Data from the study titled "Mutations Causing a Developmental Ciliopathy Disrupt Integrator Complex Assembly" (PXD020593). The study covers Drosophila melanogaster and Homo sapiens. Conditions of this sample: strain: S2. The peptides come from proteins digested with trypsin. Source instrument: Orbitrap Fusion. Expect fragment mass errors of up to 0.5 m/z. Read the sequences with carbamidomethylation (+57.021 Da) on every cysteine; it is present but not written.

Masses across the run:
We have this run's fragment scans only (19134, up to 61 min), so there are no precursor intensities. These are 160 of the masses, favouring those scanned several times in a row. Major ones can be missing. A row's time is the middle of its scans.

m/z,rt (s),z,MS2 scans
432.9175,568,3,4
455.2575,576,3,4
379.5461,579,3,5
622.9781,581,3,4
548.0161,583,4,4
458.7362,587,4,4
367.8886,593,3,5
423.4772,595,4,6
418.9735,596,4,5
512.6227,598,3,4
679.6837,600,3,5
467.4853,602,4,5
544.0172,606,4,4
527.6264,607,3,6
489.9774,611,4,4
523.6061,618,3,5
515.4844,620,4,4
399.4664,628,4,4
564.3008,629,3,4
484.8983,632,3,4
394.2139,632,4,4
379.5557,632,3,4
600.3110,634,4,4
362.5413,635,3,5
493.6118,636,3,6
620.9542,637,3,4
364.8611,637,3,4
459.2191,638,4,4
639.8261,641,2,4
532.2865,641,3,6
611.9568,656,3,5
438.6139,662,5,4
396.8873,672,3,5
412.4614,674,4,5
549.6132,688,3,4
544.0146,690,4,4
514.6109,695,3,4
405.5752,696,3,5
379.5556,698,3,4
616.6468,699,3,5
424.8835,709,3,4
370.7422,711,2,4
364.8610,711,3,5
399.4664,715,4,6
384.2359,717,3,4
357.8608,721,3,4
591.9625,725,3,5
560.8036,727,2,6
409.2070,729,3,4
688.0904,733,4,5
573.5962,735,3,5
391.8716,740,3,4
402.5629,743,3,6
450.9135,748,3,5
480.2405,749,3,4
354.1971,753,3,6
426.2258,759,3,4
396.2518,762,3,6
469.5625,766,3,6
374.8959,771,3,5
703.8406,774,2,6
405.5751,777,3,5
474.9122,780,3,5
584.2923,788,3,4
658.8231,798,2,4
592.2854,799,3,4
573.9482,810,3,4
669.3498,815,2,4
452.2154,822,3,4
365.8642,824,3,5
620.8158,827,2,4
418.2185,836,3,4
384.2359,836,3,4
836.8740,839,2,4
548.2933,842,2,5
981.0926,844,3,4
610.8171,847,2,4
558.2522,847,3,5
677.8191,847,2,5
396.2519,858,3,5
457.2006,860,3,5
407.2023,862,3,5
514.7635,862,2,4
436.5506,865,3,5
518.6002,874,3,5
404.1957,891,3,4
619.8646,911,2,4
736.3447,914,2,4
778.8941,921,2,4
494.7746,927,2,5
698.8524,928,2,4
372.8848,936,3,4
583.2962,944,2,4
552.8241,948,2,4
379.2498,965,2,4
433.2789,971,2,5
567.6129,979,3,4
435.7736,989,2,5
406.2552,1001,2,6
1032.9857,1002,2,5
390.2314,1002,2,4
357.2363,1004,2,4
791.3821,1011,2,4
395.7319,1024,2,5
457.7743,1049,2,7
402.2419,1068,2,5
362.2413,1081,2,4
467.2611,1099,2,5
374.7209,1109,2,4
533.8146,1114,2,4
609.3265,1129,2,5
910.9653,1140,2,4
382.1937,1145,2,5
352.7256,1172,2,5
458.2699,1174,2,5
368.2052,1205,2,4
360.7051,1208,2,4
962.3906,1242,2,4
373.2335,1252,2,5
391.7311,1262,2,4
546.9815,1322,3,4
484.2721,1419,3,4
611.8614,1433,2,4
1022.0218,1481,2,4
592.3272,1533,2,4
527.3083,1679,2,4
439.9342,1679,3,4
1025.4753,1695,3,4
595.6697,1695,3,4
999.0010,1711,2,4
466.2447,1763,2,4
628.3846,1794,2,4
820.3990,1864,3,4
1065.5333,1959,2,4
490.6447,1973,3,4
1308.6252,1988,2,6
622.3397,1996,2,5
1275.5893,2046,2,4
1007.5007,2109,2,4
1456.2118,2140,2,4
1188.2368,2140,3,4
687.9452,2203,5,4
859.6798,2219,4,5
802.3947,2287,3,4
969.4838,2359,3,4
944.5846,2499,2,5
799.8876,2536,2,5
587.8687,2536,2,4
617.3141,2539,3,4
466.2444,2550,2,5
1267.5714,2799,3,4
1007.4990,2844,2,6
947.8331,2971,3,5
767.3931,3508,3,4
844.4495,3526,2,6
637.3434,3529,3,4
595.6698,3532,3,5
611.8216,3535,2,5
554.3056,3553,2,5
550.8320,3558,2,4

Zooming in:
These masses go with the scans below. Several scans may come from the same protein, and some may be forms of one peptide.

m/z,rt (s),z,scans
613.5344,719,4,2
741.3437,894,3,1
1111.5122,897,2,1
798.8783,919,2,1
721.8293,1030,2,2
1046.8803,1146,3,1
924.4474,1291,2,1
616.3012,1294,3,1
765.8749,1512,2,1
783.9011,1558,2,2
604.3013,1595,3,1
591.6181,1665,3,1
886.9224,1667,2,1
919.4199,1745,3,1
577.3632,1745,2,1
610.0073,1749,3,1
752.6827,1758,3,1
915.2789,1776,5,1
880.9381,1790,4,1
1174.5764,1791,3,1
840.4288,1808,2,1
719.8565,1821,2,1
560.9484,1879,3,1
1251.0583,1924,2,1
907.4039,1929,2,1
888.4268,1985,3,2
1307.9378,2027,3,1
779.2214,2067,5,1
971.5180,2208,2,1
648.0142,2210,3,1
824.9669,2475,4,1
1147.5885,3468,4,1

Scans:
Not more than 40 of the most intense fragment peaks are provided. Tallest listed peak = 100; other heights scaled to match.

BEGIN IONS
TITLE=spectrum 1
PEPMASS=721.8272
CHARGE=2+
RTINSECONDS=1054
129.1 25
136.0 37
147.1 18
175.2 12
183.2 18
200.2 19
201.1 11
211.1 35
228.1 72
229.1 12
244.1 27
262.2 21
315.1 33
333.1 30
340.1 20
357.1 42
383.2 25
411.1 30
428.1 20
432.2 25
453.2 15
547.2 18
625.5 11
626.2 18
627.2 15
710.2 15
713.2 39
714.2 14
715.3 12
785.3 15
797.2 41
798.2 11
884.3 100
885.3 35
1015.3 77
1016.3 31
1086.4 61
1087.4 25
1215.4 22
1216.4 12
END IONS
Assignments: y1 147.1 | y2 262.2 | y3 333.1 | y4 432.2 | y5 547.2 | y6 710.2 | y7 797.2 | y8 884.3 | y9 1015.3 | y10 1086.4 | y11 1215.4 | b2 228.1 | b3 357.1 | b4 428.1 | y1-H2O 129.1 | y2-H2O 244.1 | y3-H2O 315.1 | b3-NH3 340.1 | b4-NH3 411.1 | a2 200.2 | parent-H2O²⁺ 713.2 | immonium Y 136.0 | y7 isotope 798.2 | y8 isotope 885.3 | y9 isotope 1016.3 | y10 isotope 1087.4 | y11 isotope 1216.4
Shortlist: {"LNEAMSSYDVADK": "99%"}

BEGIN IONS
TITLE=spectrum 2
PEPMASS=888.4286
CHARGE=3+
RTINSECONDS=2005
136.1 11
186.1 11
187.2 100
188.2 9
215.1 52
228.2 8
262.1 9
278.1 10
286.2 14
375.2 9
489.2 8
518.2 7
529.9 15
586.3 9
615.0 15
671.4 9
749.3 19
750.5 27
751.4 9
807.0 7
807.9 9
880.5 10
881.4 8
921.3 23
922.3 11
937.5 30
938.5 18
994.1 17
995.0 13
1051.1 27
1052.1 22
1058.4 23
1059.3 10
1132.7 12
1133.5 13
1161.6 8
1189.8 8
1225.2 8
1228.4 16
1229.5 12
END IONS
Assignments: -
Shortlist: unassigned

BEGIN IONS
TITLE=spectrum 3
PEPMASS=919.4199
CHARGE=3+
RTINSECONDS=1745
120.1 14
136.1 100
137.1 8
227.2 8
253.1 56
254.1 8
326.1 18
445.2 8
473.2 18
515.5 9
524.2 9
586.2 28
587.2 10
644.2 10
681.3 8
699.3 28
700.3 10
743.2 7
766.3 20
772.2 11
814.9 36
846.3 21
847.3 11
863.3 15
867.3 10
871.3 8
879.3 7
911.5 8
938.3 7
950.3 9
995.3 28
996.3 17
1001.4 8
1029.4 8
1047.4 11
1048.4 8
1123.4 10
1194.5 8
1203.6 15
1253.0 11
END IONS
Assignments: y2 253.1 | y7 867.3 | y8 938.3 | y9 995.3 | y11 1123.4 | b3 326.1 | b4 473.2 | b5 586.2 | b6 699.3 | b7 846.3 | b9 1047.4 | b9²⁺ 524.2 | b24²⁺ 1253.0 | b6-H2O 681.3 | a4 445.2 | immonium F 120.1 | immonium Y 136.1 | b5 isotope 587.2 | b6 isotope 700.3 | b7 isotope 847.3 | y9 isotope 996.3 | b9 isotope 1048.4
Shortlist: {"TSHFLLFSNLEDGGDGAGADREDVYA": "90%"}

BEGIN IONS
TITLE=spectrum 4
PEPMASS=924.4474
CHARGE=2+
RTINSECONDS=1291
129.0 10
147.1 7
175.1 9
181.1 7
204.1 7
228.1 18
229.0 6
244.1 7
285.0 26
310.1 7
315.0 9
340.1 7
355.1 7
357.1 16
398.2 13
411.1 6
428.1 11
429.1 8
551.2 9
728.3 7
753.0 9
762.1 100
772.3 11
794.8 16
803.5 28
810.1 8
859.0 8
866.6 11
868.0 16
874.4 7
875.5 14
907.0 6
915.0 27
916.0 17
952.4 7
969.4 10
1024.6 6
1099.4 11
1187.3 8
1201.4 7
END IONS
Assignments: y1 147.1 | y2 310.1 | y4 551.2 | y10 1201.4 | b2 228.1 | b3 357.1 | b4 428.1 | y1-H2O 129.0 | b3-NH3 340.1 | b4-NH3 411.1 | parent-H2O²⁺ 915.0
Shortlist: {"LNEAMSSYDVADKLYK via the M+1 peak": "90%"}

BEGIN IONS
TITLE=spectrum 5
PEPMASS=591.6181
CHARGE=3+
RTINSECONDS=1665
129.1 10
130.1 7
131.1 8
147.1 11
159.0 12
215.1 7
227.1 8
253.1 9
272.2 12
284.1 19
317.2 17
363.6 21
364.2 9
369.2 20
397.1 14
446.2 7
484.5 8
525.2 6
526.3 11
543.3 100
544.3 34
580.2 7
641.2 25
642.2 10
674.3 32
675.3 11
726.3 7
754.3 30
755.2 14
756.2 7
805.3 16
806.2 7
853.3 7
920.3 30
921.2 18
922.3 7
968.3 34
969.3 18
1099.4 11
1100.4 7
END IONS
Assignments: y1 147.1 | y3 317.2 | y4 446.2 | y5 543.3 | y5²⁺ 272.2 | y6 674.3 | y7 805.3 | y8 920.3 | b2 159.0 | b6 641.2 | b7 754.3 | b8 853.3 | b9 968.3 | b9²⁺ 484.5 | b10 1099.4 | y1-H2O 129.1 | y5-H2O 525.2 | a7 726.3 | b5 or y5-NH3 526.3 | y5 isotope 544.3 | b6 isotope 642.2 | y6 isotope 675.3 | b7 isotope 755.2 | y7 isotope 806.2 | y8 isotope 921.2 | b9 isotope 969.3 | b10 isotope 1100.4
Shortlist: {"ASVMHDIVDMMPEGIK": "99%"}

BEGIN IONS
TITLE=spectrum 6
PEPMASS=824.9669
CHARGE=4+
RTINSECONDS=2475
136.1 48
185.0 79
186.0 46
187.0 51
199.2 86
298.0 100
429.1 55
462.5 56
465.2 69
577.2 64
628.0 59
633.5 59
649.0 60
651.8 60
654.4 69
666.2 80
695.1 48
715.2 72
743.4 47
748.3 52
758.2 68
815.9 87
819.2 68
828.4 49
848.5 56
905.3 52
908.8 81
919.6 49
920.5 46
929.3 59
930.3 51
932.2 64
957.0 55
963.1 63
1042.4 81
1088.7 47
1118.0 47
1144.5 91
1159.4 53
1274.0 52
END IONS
Assignments: y6 715.2 | y7 828.4 | y8 929.3 | y8²⁺ 465.2 | y9 1042.4 | b2 185.0 | b3 298.0
Shortlist: {"LALIGNGLGTEMTHQLYVLQTLTLGLLEKR via the M+1 peak": "80%", "LALIGN[+0.9840]GLGTEMTHQLYVLQTLTLGLLEKR": "10%"}
The extra dalton could be deamidation or an isotope peak.

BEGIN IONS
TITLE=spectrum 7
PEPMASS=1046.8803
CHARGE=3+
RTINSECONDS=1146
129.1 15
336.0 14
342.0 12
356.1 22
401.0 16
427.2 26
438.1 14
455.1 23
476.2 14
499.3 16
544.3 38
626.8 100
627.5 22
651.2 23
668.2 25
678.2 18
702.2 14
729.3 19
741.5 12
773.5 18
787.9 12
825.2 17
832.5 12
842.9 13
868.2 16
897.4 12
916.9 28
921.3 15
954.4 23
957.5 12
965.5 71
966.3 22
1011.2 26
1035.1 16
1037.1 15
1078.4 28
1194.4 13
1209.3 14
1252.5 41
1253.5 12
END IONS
Assignments: y6 544.3 | y9 729.3 | y11 897.4 | y12 954.4 | y16 1252.5 | y16²⁺ 626.8 | y21²⁺ 868.2 | y22²⁺ 916.9 | y23²⁺ 965.5 | b4 342.0 | b5 455.1 | b8 668.2 | b15²⁺ 702.2 | b18²⁺ 842.9 | y1-H2O 129.1 | b5-NH3 438.1 | b8-NH3 651.2 | a5 427.2 | y16 isotope 1253.5
Shortlist: {"VAGNIGGVGNNQKPPPIATTPGSGGPAGGAPGSGVK": "90%"}

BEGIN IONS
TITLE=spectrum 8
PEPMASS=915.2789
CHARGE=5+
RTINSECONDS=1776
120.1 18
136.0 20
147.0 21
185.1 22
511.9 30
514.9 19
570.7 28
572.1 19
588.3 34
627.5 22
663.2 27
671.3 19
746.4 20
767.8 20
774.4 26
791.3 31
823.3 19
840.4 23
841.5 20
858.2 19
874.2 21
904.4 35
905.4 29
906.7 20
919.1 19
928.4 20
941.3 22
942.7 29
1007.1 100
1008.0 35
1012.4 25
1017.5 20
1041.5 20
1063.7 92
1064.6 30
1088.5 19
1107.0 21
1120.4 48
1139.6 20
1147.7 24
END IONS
Assignments: y1 147.0 | y6 663.2 | y7 791.3 | y8 904.4 | y9 1017.5 | y10 1088.5 | y32³⁺ 1107.0 | b8 840.4 | b9 941.3 | b11 1139.6 | b11²⁺ 570.7 | b12²⁺ 627.5 | b13²⁺ 671.3 | b18²⁺ 942.7 | b19²⁺ 1007.1 | b20²⁺ 1063.7 | b21²⁺ 1120.4 | b8-NH3 or b23³⁺ 823.3
Shortlist: {"RVEMAPGVTVVNSTAQKDELIVEGNDIESVSGSAALIQQSTTVK via the M+1 peak": "90%"}

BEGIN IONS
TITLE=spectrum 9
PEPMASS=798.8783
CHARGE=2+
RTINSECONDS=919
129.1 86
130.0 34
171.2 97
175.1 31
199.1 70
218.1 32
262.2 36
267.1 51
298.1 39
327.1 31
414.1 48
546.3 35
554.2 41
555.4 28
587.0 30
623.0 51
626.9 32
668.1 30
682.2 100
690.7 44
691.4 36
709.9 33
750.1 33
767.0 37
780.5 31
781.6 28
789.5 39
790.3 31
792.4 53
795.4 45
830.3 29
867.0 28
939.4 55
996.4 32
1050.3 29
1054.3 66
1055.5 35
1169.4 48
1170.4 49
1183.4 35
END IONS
Assignments: y1 175.1 | y2 262.2 | y4 554.2 | y5 682.2 | y6 795.4 | y8 939.4 | y9 1054.3 | y10 1169.4 | b2 199.1 | b3 327.1 | a2 171.2
Shortlist: {"VVQTDDGSIQYESR": "99%"}

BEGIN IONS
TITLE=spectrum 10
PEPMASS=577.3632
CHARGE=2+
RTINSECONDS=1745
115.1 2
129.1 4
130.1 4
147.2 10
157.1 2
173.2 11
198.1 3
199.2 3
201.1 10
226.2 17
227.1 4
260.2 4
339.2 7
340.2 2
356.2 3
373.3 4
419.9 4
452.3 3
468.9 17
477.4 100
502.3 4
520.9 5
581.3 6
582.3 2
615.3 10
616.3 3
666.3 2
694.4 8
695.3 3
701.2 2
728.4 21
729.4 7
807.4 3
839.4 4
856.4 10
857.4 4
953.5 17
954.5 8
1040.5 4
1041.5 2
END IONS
Assignments: y1 147.2 | y2 260.2 | y3 373.3 | y4 502.3 | y5 615.3 | y6 728.4 | y7 856.4 | y8 953.5 | y8²⁺ 477.4 | y9 1040.5 | y9²⁺ 520.9 | b2 201.1 | y1-H2O 129.1 | y1-NH3 130.1 | y3-NH3 356.2 | y7-NH3 839.4 | a2 173.2 | y5 isotope 616.3 | y6 isotope 729.4 | y7 isotope 857.4 | y8 isotope 954.5 | y9 isotope 1041.5
Shortlist: {"ISPQILELIK": "99%"}

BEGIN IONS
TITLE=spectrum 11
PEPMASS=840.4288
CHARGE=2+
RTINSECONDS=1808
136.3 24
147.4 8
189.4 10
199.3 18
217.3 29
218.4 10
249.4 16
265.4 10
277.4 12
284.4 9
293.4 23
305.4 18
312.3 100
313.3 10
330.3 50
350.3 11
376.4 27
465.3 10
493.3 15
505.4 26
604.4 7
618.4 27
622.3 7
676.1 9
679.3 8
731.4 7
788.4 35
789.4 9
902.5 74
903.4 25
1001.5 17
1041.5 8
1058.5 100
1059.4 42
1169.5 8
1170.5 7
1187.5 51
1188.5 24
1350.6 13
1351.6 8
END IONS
Assignments: y1 147.4 | y3 305.4 | y4 376.4 | y5 505.4 | y6 618.4 | y7 731.4 | y8 788.4 | y9 902.5 | y10 1001.5 | y11 1058.5 | y12 1187.5 | y13 1350.6 | y13²⁺ 676.1 | b2 217.3 | b3 330.3 | b4 493.3 | b5 622.3 | b6 679.3 | y11-NH3 1041.5 | y12-H2O 1169.5 | b3-H2O 312.3 | b5-H2O 604.4 | a2 189.4 | a4 465.3 | immonium Y 136.3 | y8 isotope 789.4 | y9 isotope 903.4 | y11 isotope 1059.4 | y12-H2O isotope 1170.5 | y12 isotope 1188.5 | y13 isotope 1351.6
Shortlist: {"DTLYEGVNGLLEASAK": "99%"}

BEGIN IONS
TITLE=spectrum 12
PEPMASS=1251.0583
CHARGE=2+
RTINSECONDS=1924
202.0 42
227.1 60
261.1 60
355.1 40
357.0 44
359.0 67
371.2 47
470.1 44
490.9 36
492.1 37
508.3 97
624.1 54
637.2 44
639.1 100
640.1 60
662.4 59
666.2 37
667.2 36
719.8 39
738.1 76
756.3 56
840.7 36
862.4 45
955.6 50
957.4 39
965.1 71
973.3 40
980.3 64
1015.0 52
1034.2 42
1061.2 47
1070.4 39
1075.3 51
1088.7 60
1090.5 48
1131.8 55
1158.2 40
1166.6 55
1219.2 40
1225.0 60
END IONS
Assignments: y4 508.3 | y5 639.1 | y6 738.1 | y19²⁺ 1070.4 | b9 980.3 | b10-H2O 1075.3 | y2 or b2 261.1
Shortlist: {"YPTNCGESALSNLENIVMCSNK": "90%"}

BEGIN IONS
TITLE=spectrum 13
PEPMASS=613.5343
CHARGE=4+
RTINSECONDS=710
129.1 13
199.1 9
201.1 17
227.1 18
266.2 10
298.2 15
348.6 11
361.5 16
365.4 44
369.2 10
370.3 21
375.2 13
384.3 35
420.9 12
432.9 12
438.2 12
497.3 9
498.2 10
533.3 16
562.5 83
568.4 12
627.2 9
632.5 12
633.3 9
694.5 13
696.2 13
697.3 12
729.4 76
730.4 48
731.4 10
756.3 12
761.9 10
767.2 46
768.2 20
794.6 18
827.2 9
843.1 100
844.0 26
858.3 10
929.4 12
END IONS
Assignments: y4 533.3 | y6 729.4 | y6²⁺ 365.4 | y7 858.3 | y8 929.4 | y12²⁺ 694.5 | y14²⁺ 794.6 | y15²⁺ 843.1 | y15³⁺ 562.5 | b2 266.2 | b4 438.2 | b6 696.2 | b6²⁺ 348.6 | b7 767.2 | b7²⁺ 384.3 | b8²⁺ 432.9 | b9²⁺ 497.3 | b11²⁺ 568.4 | b14²⁺ 761.9 | y1-H2O 129.1 | b7 isotope 768.2
Shortlist: {"HKGDEEAPEAAEEEAEPVEKEK": "99%"}

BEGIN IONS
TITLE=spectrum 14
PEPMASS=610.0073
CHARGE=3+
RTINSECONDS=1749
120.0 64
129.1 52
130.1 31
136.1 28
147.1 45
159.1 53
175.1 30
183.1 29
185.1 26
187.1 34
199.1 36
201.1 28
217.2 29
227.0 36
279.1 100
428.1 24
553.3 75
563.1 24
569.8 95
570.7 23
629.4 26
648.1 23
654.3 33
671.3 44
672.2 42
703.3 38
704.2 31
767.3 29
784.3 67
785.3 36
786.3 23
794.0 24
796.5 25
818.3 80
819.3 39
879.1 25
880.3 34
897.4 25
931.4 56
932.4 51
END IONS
Assignments: y1 147.1 | y6 703.3 | y7 818.3 | y8 931.4 | b4 428.1 | b5²⁺ 279.1 | b7 784.3 | b8 897.4 | b10²⁺ 563.1 | y1-H2O 129.1 | b6-NH3 654.3 | b7-NH3 767.3 | a2 201.1 | b6 or b12²⁺ 671.3 | b7 isotope 785.3 | y7 isotope 819.3
Shortlist: {"DLKAENLLLDSELNIK": "99%"}

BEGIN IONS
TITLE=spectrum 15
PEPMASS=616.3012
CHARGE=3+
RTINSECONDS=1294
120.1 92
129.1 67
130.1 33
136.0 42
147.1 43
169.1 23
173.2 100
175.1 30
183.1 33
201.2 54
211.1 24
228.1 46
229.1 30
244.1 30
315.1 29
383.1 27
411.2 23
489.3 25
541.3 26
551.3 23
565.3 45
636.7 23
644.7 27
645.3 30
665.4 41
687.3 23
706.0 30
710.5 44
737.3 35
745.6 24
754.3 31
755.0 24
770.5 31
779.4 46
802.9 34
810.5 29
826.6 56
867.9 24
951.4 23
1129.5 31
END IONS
Compared with scan 1, this peptide measures about 404.24 Da heavier. The peaks in common include that scan's b2 and y1. Shifted by that mass: scan 1's y3 to 737.3 (y6 here), y5 to 951.4 (y8 here).
Assignments: y1 147.1 | y4 551.3 | y6 737.3 | y8 951.4 | y11²⁺ 645.3 | y12²⁺ 710.5 | y14²⁺ 810.5 | b2 228.1 | y1-H2O 129.1 | b2-NH3 211.1 | b4-NH3 411.2 | b5-H2O 541.3 | immonium Y 136.0
Shortlist: {"LNEAMSSYDVADKLYK": "99%"}

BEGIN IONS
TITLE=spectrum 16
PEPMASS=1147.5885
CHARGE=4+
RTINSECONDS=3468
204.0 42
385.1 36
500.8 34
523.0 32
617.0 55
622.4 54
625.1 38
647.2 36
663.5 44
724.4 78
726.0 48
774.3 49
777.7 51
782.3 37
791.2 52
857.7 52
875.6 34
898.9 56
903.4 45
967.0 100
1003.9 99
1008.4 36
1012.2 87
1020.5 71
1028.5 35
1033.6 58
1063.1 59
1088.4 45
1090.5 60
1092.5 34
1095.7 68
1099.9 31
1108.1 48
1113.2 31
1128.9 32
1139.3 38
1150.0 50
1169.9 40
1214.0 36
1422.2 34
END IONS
Assignments: -
Shortlist: unknown

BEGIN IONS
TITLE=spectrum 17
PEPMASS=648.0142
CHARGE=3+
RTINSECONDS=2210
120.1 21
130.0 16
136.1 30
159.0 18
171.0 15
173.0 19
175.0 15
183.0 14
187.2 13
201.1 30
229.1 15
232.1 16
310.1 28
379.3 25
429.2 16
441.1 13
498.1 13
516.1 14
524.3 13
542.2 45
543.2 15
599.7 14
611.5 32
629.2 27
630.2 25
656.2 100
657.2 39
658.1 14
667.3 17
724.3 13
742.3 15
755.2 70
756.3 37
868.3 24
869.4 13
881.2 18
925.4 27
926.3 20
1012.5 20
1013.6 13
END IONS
Assignments: y1 175.0 | y2 232.1 | y4 542.2 | y5 656.2 | y6 755.2 | y7 868.3 | y8 925.4 | y9 1012.5 | b2 201.1 | b5 516.1 | b6 629.2 | b7 742.3 | b2-H2O 183.0 | b7-H2O 724.3 | a2 173.0 | immonium F 120.1 | immonium Y 136.1 | y4 isotope 543.2 | y6 isotope 756.3 | y7 isotope 869.4 | y8 isotope 926.3 | y9 isotope 1013.6
Shortlist: {"LSSLDLLSTSGLVNYFGR": "99%"}

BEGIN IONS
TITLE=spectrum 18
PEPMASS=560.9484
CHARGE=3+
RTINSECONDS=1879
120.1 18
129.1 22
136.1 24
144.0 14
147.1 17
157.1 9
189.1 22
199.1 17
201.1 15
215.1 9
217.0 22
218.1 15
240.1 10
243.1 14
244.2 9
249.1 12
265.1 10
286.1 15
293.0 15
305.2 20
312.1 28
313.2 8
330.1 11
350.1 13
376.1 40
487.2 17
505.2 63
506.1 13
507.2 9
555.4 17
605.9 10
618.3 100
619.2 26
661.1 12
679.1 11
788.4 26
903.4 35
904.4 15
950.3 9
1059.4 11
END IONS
Compared with scan 11, this peptide measures about 0.98 Da heavier. The peaks in common include that scan's b3, b6, y1, y3, y4, y5, y6 and y8.
Assignments: y1 147.1 | y2 218.1 | y3 305.2 | y4 376.1 | y5 505.2 | y6 618.3 | y8 788.4 | y9 903.4 | y11 1059.4 | b2 217.0 | b3 330.1 | b6 679.1 | b9 950.3 | y1-H2O 129.1 | y5-H2O 487.2 | b2-H2O 199.1 | b3-H2O 312.1 | b6-H2O 661.1 | a2 189.1 | immonium Y 136.1 | y5 isotope 506.1 | y6 isotope 619.2 | y9 isotope 904.4
Shortlist: {"DTLYEGVN[+0.9840]GLLEASAK": "98%"}

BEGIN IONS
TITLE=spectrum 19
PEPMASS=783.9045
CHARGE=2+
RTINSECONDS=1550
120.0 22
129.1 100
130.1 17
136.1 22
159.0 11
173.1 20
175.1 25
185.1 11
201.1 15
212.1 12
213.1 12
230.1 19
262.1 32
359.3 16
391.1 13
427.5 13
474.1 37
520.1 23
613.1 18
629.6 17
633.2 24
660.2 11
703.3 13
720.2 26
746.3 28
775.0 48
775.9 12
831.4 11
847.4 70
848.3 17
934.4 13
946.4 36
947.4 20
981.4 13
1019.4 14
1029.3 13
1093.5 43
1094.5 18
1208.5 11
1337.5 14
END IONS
Assignments: y1 175.1 | y2 262.1 | y3 391.1 | y4 520.1 | y5 633.2 | y6 746.3 | y7 847.4 | y8 946.4 | y9 1093.5 | y10 1208.5 | y11 1337.5 | b2 230.1 | b3 359.3 | b4 474.1 | b6 720.2 | b8 934.4 | b2-H2O 212.1 | b2-NH3 213.1 | b6-NH3 703.3 | parent-H2O²⁺ 775.0 | immonium F 120.0 | y7 isotope 848.3 | y8 isotope 947.4 | y9 isotope 1094.5
Shortlist: {"KTEDFVTLLEESR": "99%"}

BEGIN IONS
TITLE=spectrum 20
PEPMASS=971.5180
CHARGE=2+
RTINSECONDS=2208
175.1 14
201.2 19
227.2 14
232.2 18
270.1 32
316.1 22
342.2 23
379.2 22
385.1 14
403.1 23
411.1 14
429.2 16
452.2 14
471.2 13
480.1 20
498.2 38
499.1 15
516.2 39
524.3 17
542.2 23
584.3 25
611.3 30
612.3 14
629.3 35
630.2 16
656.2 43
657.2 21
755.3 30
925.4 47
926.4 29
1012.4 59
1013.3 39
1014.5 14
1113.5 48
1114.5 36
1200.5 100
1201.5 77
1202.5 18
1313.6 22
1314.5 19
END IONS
Same neutral mass as scan 17, at another charge and at about the same time. Recurring here: scan 17's b6, y1, y2, y4, y5, y6, y8 and y9.
Assignments: y1 175.1 | y2 232.2 | y3 379.2 | y4 542.2 | y5 656.2 | y6 755.3 | y8 925.4 | y9 1012.4 | y10 1113.5 | y11 1200.5 | y12 1313.6 | b2 201.2 | b5 516.2 | b6 629.3 | b3-H2O 270.1 | b5-H2O 498.2 | b6-H2O 611.3 | b5-H2O isotope 499.1 | b6-H2O isotope 612.3 | b6 isotope 630.2 | y5 isotope 657.2 | y8 isotope 926.4 | y9 isotope 1013.3 | y10 isotope 1114.5 | y11 isotope 1201.5 | y12 isotope 1314.5
Shortlist: {"LSSLDLLSTSGLVNYFGR": "98%"}

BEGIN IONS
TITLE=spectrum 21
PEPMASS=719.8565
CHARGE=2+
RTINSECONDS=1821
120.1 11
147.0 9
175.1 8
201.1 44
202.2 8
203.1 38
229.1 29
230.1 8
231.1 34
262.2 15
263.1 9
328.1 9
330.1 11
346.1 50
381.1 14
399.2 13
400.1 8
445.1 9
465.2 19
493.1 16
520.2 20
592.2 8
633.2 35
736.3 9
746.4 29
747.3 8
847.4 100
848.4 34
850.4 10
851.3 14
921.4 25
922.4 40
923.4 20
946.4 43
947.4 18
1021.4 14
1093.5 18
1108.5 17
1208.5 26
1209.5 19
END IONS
Relative to scan 19, the neutral mass is about 128.10 Da lighter. The peaks in common include scan 19's y2, y4, y5, y6, y7, y8, y9 and y10. Shifted by that mass: that scan's b3 to 231.1 (b2 here), b4 to 346.1 (b3 here), b6 to 592.2 (b5 here).
Assignments: y1 175.1 | y2 262.2 | y4 520.2 | y5 633.2 | y6 746.4 | y7 847.4 | y8 946.4 | y9 1093.5 | y10 1208.5 | b2 231.1 | b3 346.1 | b4 493.1 | b5 592.2 | b3-H2O 328.1 | a2 203.1 | a4 465.2 | immonium F 120.1 | y6 isotope 747.3 | y7 isotope 848.4 | y8 isotope 947.4 | y10 isotope 1209.5
Shortlist: {"TEDFVTLLEESR": "99%"}

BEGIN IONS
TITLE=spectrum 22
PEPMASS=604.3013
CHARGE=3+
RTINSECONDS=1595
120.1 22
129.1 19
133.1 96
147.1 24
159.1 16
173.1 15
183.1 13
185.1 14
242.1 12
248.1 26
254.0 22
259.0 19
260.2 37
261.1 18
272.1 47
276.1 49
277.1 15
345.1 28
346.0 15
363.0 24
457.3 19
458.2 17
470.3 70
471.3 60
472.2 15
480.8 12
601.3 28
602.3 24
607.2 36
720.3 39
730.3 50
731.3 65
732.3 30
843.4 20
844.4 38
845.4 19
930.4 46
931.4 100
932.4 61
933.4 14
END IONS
Assignments: y1 147.1 | y2 260.2 | y5 607.2 | y6 720.3 | y2-H2O 242.1 | b8-H2O²⁺ 480.8 | b2²⁺ or y1-H2O 129.1 | immonium F 120.1
Shortlist: {"QKNEDFDTLLSMEIK": "90%"}

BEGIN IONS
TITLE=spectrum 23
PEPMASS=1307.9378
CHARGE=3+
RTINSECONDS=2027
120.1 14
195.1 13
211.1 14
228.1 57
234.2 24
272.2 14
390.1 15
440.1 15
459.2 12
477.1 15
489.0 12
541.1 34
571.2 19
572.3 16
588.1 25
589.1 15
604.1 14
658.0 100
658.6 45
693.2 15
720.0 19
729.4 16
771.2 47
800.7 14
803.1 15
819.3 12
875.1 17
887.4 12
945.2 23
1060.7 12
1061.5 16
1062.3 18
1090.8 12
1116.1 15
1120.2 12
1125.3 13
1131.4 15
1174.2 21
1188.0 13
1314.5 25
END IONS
Assignments: y2 234.2 | y7 771.2 | y12 1314.5 | y12²⁺ 658.0 | y22²⁺ 1188.0 | b2 228.1 | b4 489.0 | b5 604.1 | b20²⁺ 1125.3 | b2-NH3 211.1 | immonium F 120.1
Shortlist: {"VQFNDTLTSTFEYPSEASMTIEDPPYADPFGHVSK via the M+1 peak": "60%", "anything else": "40%"}

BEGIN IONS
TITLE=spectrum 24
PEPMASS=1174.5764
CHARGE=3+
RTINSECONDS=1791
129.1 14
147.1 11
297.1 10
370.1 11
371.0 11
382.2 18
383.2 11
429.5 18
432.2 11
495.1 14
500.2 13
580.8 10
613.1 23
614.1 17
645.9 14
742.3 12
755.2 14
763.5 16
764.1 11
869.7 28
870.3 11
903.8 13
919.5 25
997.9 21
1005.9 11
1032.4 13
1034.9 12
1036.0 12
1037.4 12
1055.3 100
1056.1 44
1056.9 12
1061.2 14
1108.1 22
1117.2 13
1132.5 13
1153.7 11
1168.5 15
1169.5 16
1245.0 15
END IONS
Assignments: y4 432.2 | y10 1032.4 | y11²⁺ 580.8 | b2²⁺ 129.1 | b13²⁺ 763.5 | b15²⁺ 869.7 | b18²⁺ 1034.9 | y9 or b8 919.5 | parent-H2O³⁺ 1168.5
Shortlist: {"KKATVEDFPLCVHLVSDEYEQLSSEALEAGR via the M+1 peak": "65%", "KKATVEDFPLCVHLVSDEYEQ[+0.9840]LSSEALEAGR": "25%"}
The extra dalton could be deamidation or an isotope peak.

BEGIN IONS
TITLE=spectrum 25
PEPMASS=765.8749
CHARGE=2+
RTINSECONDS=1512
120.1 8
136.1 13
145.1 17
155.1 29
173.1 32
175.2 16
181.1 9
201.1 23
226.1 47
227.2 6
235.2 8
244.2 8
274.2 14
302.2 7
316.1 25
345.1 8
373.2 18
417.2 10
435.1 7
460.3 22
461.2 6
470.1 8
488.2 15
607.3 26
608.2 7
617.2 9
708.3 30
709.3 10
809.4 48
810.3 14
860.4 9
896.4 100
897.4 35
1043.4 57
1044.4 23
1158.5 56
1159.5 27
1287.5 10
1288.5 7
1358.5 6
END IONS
Assignments: y1 175.2 | y2 274.2 | y4 460.3 | y5 607.3 | y6 708.3 | y7 809.4 | y8 896.4 | y9 1043.4 | y11 1287.5 | y12 1358.5 | b2 173.1 | b3 244.2 | b5 488.2 | b2-H2O 155.1 | b3-H2O 226.1 | b5-H2O 470.1 | b6-H2O 617.2 | a2 145.1 | a4 345.1 | y3 or b4 373.2 | y10 or b11 1158.5 | immonium F 120.1 | y4 isotope 461.2 | y5 isotope 608.2 | y6 isotope 709.3 | y7 isotope 810.3 | y8 isotope 897.4 | y9 isotope 1044.4 | y11 isotope 1288.5
Shortlist: {"ATAEDFSTTFSVVR": "99%"}

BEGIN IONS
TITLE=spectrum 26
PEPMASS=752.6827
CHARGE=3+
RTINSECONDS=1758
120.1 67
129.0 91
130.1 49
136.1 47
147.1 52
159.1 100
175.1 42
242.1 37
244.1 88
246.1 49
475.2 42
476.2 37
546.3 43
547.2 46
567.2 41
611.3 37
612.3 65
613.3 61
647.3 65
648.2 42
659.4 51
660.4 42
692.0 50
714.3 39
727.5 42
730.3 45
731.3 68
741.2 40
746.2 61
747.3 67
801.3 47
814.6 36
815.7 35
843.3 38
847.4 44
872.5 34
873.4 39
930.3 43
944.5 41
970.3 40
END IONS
Assignments: y1 147.1 | y2 244.1 | y6 746.2 | y14²⁺ 847.4 | y16²⁺ 970.3 | b11²⁺ 692.0 | y1-H2O 129.0 | immonium F 120.1 | immonium Y 136.1 | immonium W 159.1
Shortlist: {"WMNMGFEEDELKPYIEPK": "90%"}

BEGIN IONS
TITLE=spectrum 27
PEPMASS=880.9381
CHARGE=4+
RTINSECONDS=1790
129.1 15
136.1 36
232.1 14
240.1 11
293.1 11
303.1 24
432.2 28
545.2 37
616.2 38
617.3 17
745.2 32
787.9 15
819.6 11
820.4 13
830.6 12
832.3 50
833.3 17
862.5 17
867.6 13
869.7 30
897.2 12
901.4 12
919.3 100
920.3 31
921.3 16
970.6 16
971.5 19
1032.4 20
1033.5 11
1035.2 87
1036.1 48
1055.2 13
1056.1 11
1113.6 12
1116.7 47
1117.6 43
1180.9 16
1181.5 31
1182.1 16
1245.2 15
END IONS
Assignments: y2 232.1 | y3 303.1 | y4 432.2 | y5 545.2 | y6 616.2 | y7 745.2 | y8 832.3 | y9 919.3 | y10 1032.4 | b2²⁺ 129.1 | b14²⁺ 820.4 | b15²⁺ 869.7 | b17²⁺ 970.6 | b18²⁺ 1035.2 | b20²⁺ 1181.5 | b20³⁺ 787.9 | b21²⁺ 1245.2 | b21³⁺ 830.6 | b23³⁺ 897.2 | b2-NH3 240.1 | b8-H2O or y9-H2O 901.4 | y20²⁺ or b19²⁺ 1116.7 | immonium Y 136.1 | y6 isotope 617.3 | y8 isotope 833.3 | y9 isotope 920.3 | y10 isotope 1033.5
Shortlist: {"KKATVEDFPLCVHLVSDEYEQLSSEALEAGR": "99%"}

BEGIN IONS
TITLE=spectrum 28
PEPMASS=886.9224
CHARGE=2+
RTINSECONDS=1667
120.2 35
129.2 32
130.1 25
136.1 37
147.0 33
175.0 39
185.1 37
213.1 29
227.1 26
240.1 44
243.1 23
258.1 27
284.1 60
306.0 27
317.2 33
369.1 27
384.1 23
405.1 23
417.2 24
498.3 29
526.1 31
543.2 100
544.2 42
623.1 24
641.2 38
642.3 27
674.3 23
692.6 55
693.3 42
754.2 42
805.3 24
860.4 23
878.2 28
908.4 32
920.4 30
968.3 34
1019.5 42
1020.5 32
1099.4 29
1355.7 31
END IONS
The same neutral mass as scan 5, in a different charge state and at about the same time. The peaks in common include scan 5's b9, b10, y1, y3, y5, y6, y7 and y8.
Assignments: y1 147.0 | y3 317.2 | y5 543.2 | y6 674.3 | y7 805.3 | y8 920.4 | y9 1019.5 | y12²⁺ 692.6 | b3 258.1 | b5 526.1 | b6 641.2 | b7 754.2 | b9 968.3 | b10 1099.4 | y2-NH3 243.1 | b3-H2O 240.1 | b6-H2O 623.1 | a5 498.3 | y5 isotope 544.2 | y9 isotope 1020.5
Shortlist: {"ASVMHDIVDMMPEGIK": "99%"}

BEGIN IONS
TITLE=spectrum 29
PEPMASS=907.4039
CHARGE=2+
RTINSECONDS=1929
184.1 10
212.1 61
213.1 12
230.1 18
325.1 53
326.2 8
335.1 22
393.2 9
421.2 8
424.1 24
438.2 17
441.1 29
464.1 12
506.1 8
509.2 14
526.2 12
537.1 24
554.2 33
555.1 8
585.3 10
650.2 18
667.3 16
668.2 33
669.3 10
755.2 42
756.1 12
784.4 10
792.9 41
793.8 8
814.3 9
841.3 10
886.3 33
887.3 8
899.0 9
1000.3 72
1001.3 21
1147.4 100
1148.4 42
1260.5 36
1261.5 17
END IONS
Assignments: y2 335.1 | y3 464.1 | y5 668.2 | y6 755.2 | y7 886.3 | y8 1000.3 | y9 1147.4 | y10 1260.5 | y13²⁺ 792.9 | b2 230.1 | b4 441.1 | b5 554.2 | b6 667.3 | b7 814.3 | b2-H2O 212.1 | b4-NH3 424.1 | b5-NH3 537.1 | a5 526.2 | b6-NH3 or y5-H2O 650.2 | b5 isotope 555.1 | y5 isotope 669.3 | y6 isotope 756.1 | y7 isotope 887.3 | y8 isotope 1001.3 | y9 isotope 1148.4 | y10 isotope 1261.5
Shortlist: {"DNPNLLFNMSGFECR": "99%"}

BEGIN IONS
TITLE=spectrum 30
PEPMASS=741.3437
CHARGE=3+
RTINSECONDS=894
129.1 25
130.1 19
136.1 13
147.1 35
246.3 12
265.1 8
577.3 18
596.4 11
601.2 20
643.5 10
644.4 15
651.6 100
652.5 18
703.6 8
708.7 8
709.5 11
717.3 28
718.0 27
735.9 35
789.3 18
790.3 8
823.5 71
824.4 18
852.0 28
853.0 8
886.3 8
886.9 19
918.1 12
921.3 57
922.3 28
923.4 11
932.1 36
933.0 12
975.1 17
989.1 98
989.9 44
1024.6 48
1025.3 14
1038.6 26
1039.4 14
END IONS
Assignments: y1 147.1 | y2 246.3 | y5 577.3 | y7 789.3 | y11²⁺ 651.6 | y15³⁺ 601.2 | b7 921.3 | b9²⁺ 596.4 | b11²⁺ 717.3 | b13²⁺ 823.5 | b14²⁺ 852.0 | b15²⁺ 932.1 | b16²⁺ 989.1 | b17²⁺ 1038.6 | y1-H2O 129.1 | a2 265.1 | immonium Y 136.1 | y7 isotope 790.3 | b7 isotope 922.3
Shortlist: {"YEELRDDNRLEPDGCNVK": "99%"}

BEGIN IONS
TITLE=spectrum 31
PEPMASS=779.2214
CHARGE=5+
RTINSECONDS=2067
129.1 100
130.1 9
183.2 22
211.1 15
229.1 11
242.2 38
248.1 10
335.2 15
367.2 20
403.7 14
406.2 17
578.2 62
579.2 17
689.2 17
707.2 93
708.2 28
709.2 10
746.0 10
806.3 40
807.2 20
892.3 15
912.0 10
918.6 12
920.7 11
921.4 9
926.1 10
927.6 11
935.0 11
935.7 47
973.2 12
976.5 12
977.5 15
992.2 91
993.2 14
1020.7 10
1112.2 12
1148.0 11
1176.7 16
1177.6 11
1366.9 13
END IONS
Assignments: y2 248.1 | y3 335.2 | y4 406.2 | y6 578.2 | y7 707.2 | y8 806.3 | y8²⁺ 403.7 | y10 976.5 | y18²⁺ 920.7 | b2 242.2 | b13²⁺ 746.0 | b16²⁺ 927.6 | b17²⁺ 977.5 | b24³⁺ 892.3 | b27³⁺ 992.2 | y1-H2O 129.1 | y7-H2O 689.2 | y18-H2O²⁺ 912.0 | y6 isotope 579.2 | y7 isotope 708.2 | y8 isotope 807.2
Shortlist: {"LKPLPLETVRPFVFESVVLADHADELGLVEGDASTK": "90%"}

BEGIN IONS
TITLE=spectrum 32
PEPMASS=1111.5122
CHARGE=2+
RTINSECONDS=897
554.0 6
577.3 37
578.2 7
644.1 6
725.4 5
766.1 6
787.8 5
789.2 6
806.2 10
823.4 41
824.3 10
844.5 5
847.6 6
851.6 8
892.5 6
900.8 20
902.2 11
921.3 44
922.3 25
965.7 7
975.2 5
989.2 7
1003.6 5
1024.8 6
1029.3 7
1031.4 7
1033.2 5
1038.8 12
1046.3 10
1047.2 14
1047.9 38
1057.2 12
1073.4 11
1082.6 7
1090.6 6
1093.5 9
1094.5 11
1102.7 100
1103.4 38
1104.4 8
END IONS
Same neutral mass as scan 30, in a different charge state and at about the same time. The peaks in common include scan 30's b7, b13²⁺ and y5.
Assignments: y5 577.3 | y9 1031.4 | y14²⁺ 844.5 | y15²⁺ 900.8 | b6 806.2 | b7 921.3 | b13²⁺ 823.4 | parent-H2O²⁺ 1102.7 | parent-NH3²⁺ 1103.4 | y5 isotope 578.2 | b7 isotope 922.3
Shortlist: {"YEELRDDNRLEPDGCNVK": "99%"}

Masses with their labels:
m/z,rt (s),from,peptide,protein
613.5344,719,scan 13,HKGDEEAPEAAEEEAEPVEKEK,Nop60B
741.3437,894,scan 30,YEELRDDNRLEPDGCNVK,RpL10
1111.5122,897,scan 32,YEELRDDNRLEPDGCNVK,RpL10
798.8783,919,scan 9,VVQTDDGSIQYESR,sno
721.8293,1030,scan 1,LNEAMSSYDVADK,Ctr9
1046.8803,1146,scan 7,VAGNIGGVGNNQKPPPIATTPGSGGPAGGAPGSGVK,sno
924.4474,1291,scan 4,LNEAMSSYDVADKLYK via the M+1 peak,Ctr9
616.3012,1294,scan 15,LNEAMSSYDVADKLYK,Ctr9
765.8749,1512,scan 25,ATAEDFSTTFSVVR,Ced-12
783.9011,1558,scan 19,KTEDFVTLLEESR,Ctr9
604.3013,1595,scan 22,QKNEDFDTLLSMEIK,Ced-12
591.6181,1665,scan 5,ASVMHDIVDMMPEGIK,Prp8
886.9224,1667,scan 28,ASVMHDIVDMMPEGIK,Prp8
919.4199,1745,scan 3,TSHFLLFSNLEDGGDGAGADREDVYA,Prp8
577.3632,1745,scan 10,ISPQILELIK,Ced-12
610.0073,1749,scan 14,DLKAENLLLDSELNIK,par-1
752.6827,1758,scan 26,WMNMGFEEDELKPYIEPK,par-1
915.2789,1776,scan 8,RVEMAPGVTVVNSTAQKDELIVEGNDIESVSGSAALIQQSTTVK via the M+1 peak,-
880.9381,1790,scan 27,KKATVEDFPLCVHLVSDEYEQLSSEALEAGR,RpL10
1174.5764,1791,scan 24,KKATVEDFPLCVHLVSDEYEQLSSEALEAGR via the M+1 peak (uncertain),RpL10
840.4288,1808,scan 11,DTLYEGVNGLLEASAK,RpL10Ab
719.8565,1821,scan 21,TEDFVTLLEESR,Ctr9
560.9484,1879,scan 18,DTLYEGVN[+0.9840]GLLEASAK,RpL10Ab
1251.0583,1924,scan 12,YPTNCGESALSNLENIVMCSNK,Ced-12
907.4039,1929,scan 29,DNPNLLFNMSGFECR,Prp8
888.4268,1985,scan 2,unassigned,-
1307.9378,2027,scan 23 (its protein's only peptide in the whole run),VQFNDTLTSTFEYPSEASMTIEDPPYADPFGHVSK via the M+1 peak (uncertain),"bif, if the peptide is right (rests on one peptide)"
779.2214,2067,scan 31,LKPLPLETVRPFVFESVVLADHADELGLVEGDASTK,a variant or close relative of mre11
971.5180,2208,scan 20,LSSLDLLSTSGLVNYFGR,mre11
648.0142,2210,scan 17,LSSLDLLSTSGLVNYFGR,mre11
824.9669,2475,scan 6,LALIGNGLGTEMTHQLYVLQTLTLGLLEKR via the M+1 peak (uncertain),Ced-12
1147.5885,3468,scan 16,unassigned,-

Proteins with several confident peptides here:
- Scans 1, 4, 15, 19 and 21: 4 peptides of Ctr9, isoform A (Ctr9, Q7K0X3). These scans cover residues 55-67 and 506-521 of its 1150 residues.
- Scans 3, 5, 28 and 29: 3 peptides of Pre-mRNA-processing-splicing factor 8 (Prp8, A1Z8U0). These scans cover residues 747-762, 1241-1255 and 2371-2396 of its 2396 residues.
- Scans 6, 10, 12, 22 and 25: 5 peptides of Ced-12 (Ced-12, Q9VKB2). These scans cover residues 190-211, 270-299, 470-483, 540-549 and 679-693 of its 724 residues.
- Scans 7 and 9: 2 peptides of Protein strawberry notch (sno, A8JUV0). These scans cover residues 308-343 and 1153-1166 of its 1653 residues.
- Scans 14 and 26: 2 peptides of MAP/microtubule affinity-regulating kinase 3 (par-1, A1ZBL9). These scans cover residues 375-390 and 503-520 of its 1170 residues.
- Scans 17, 20 and 31: 2 peptides of Double-strand break repair protein (mre11, Q9XYZ4) or of its close relatives.
- Scans 24, 27, 30 and 32: 2 peptides of Large ribosomal subunit protein uL16 (RpL10, O61231). These scans cover residues 39-69 and 181-198 of its 218 residues.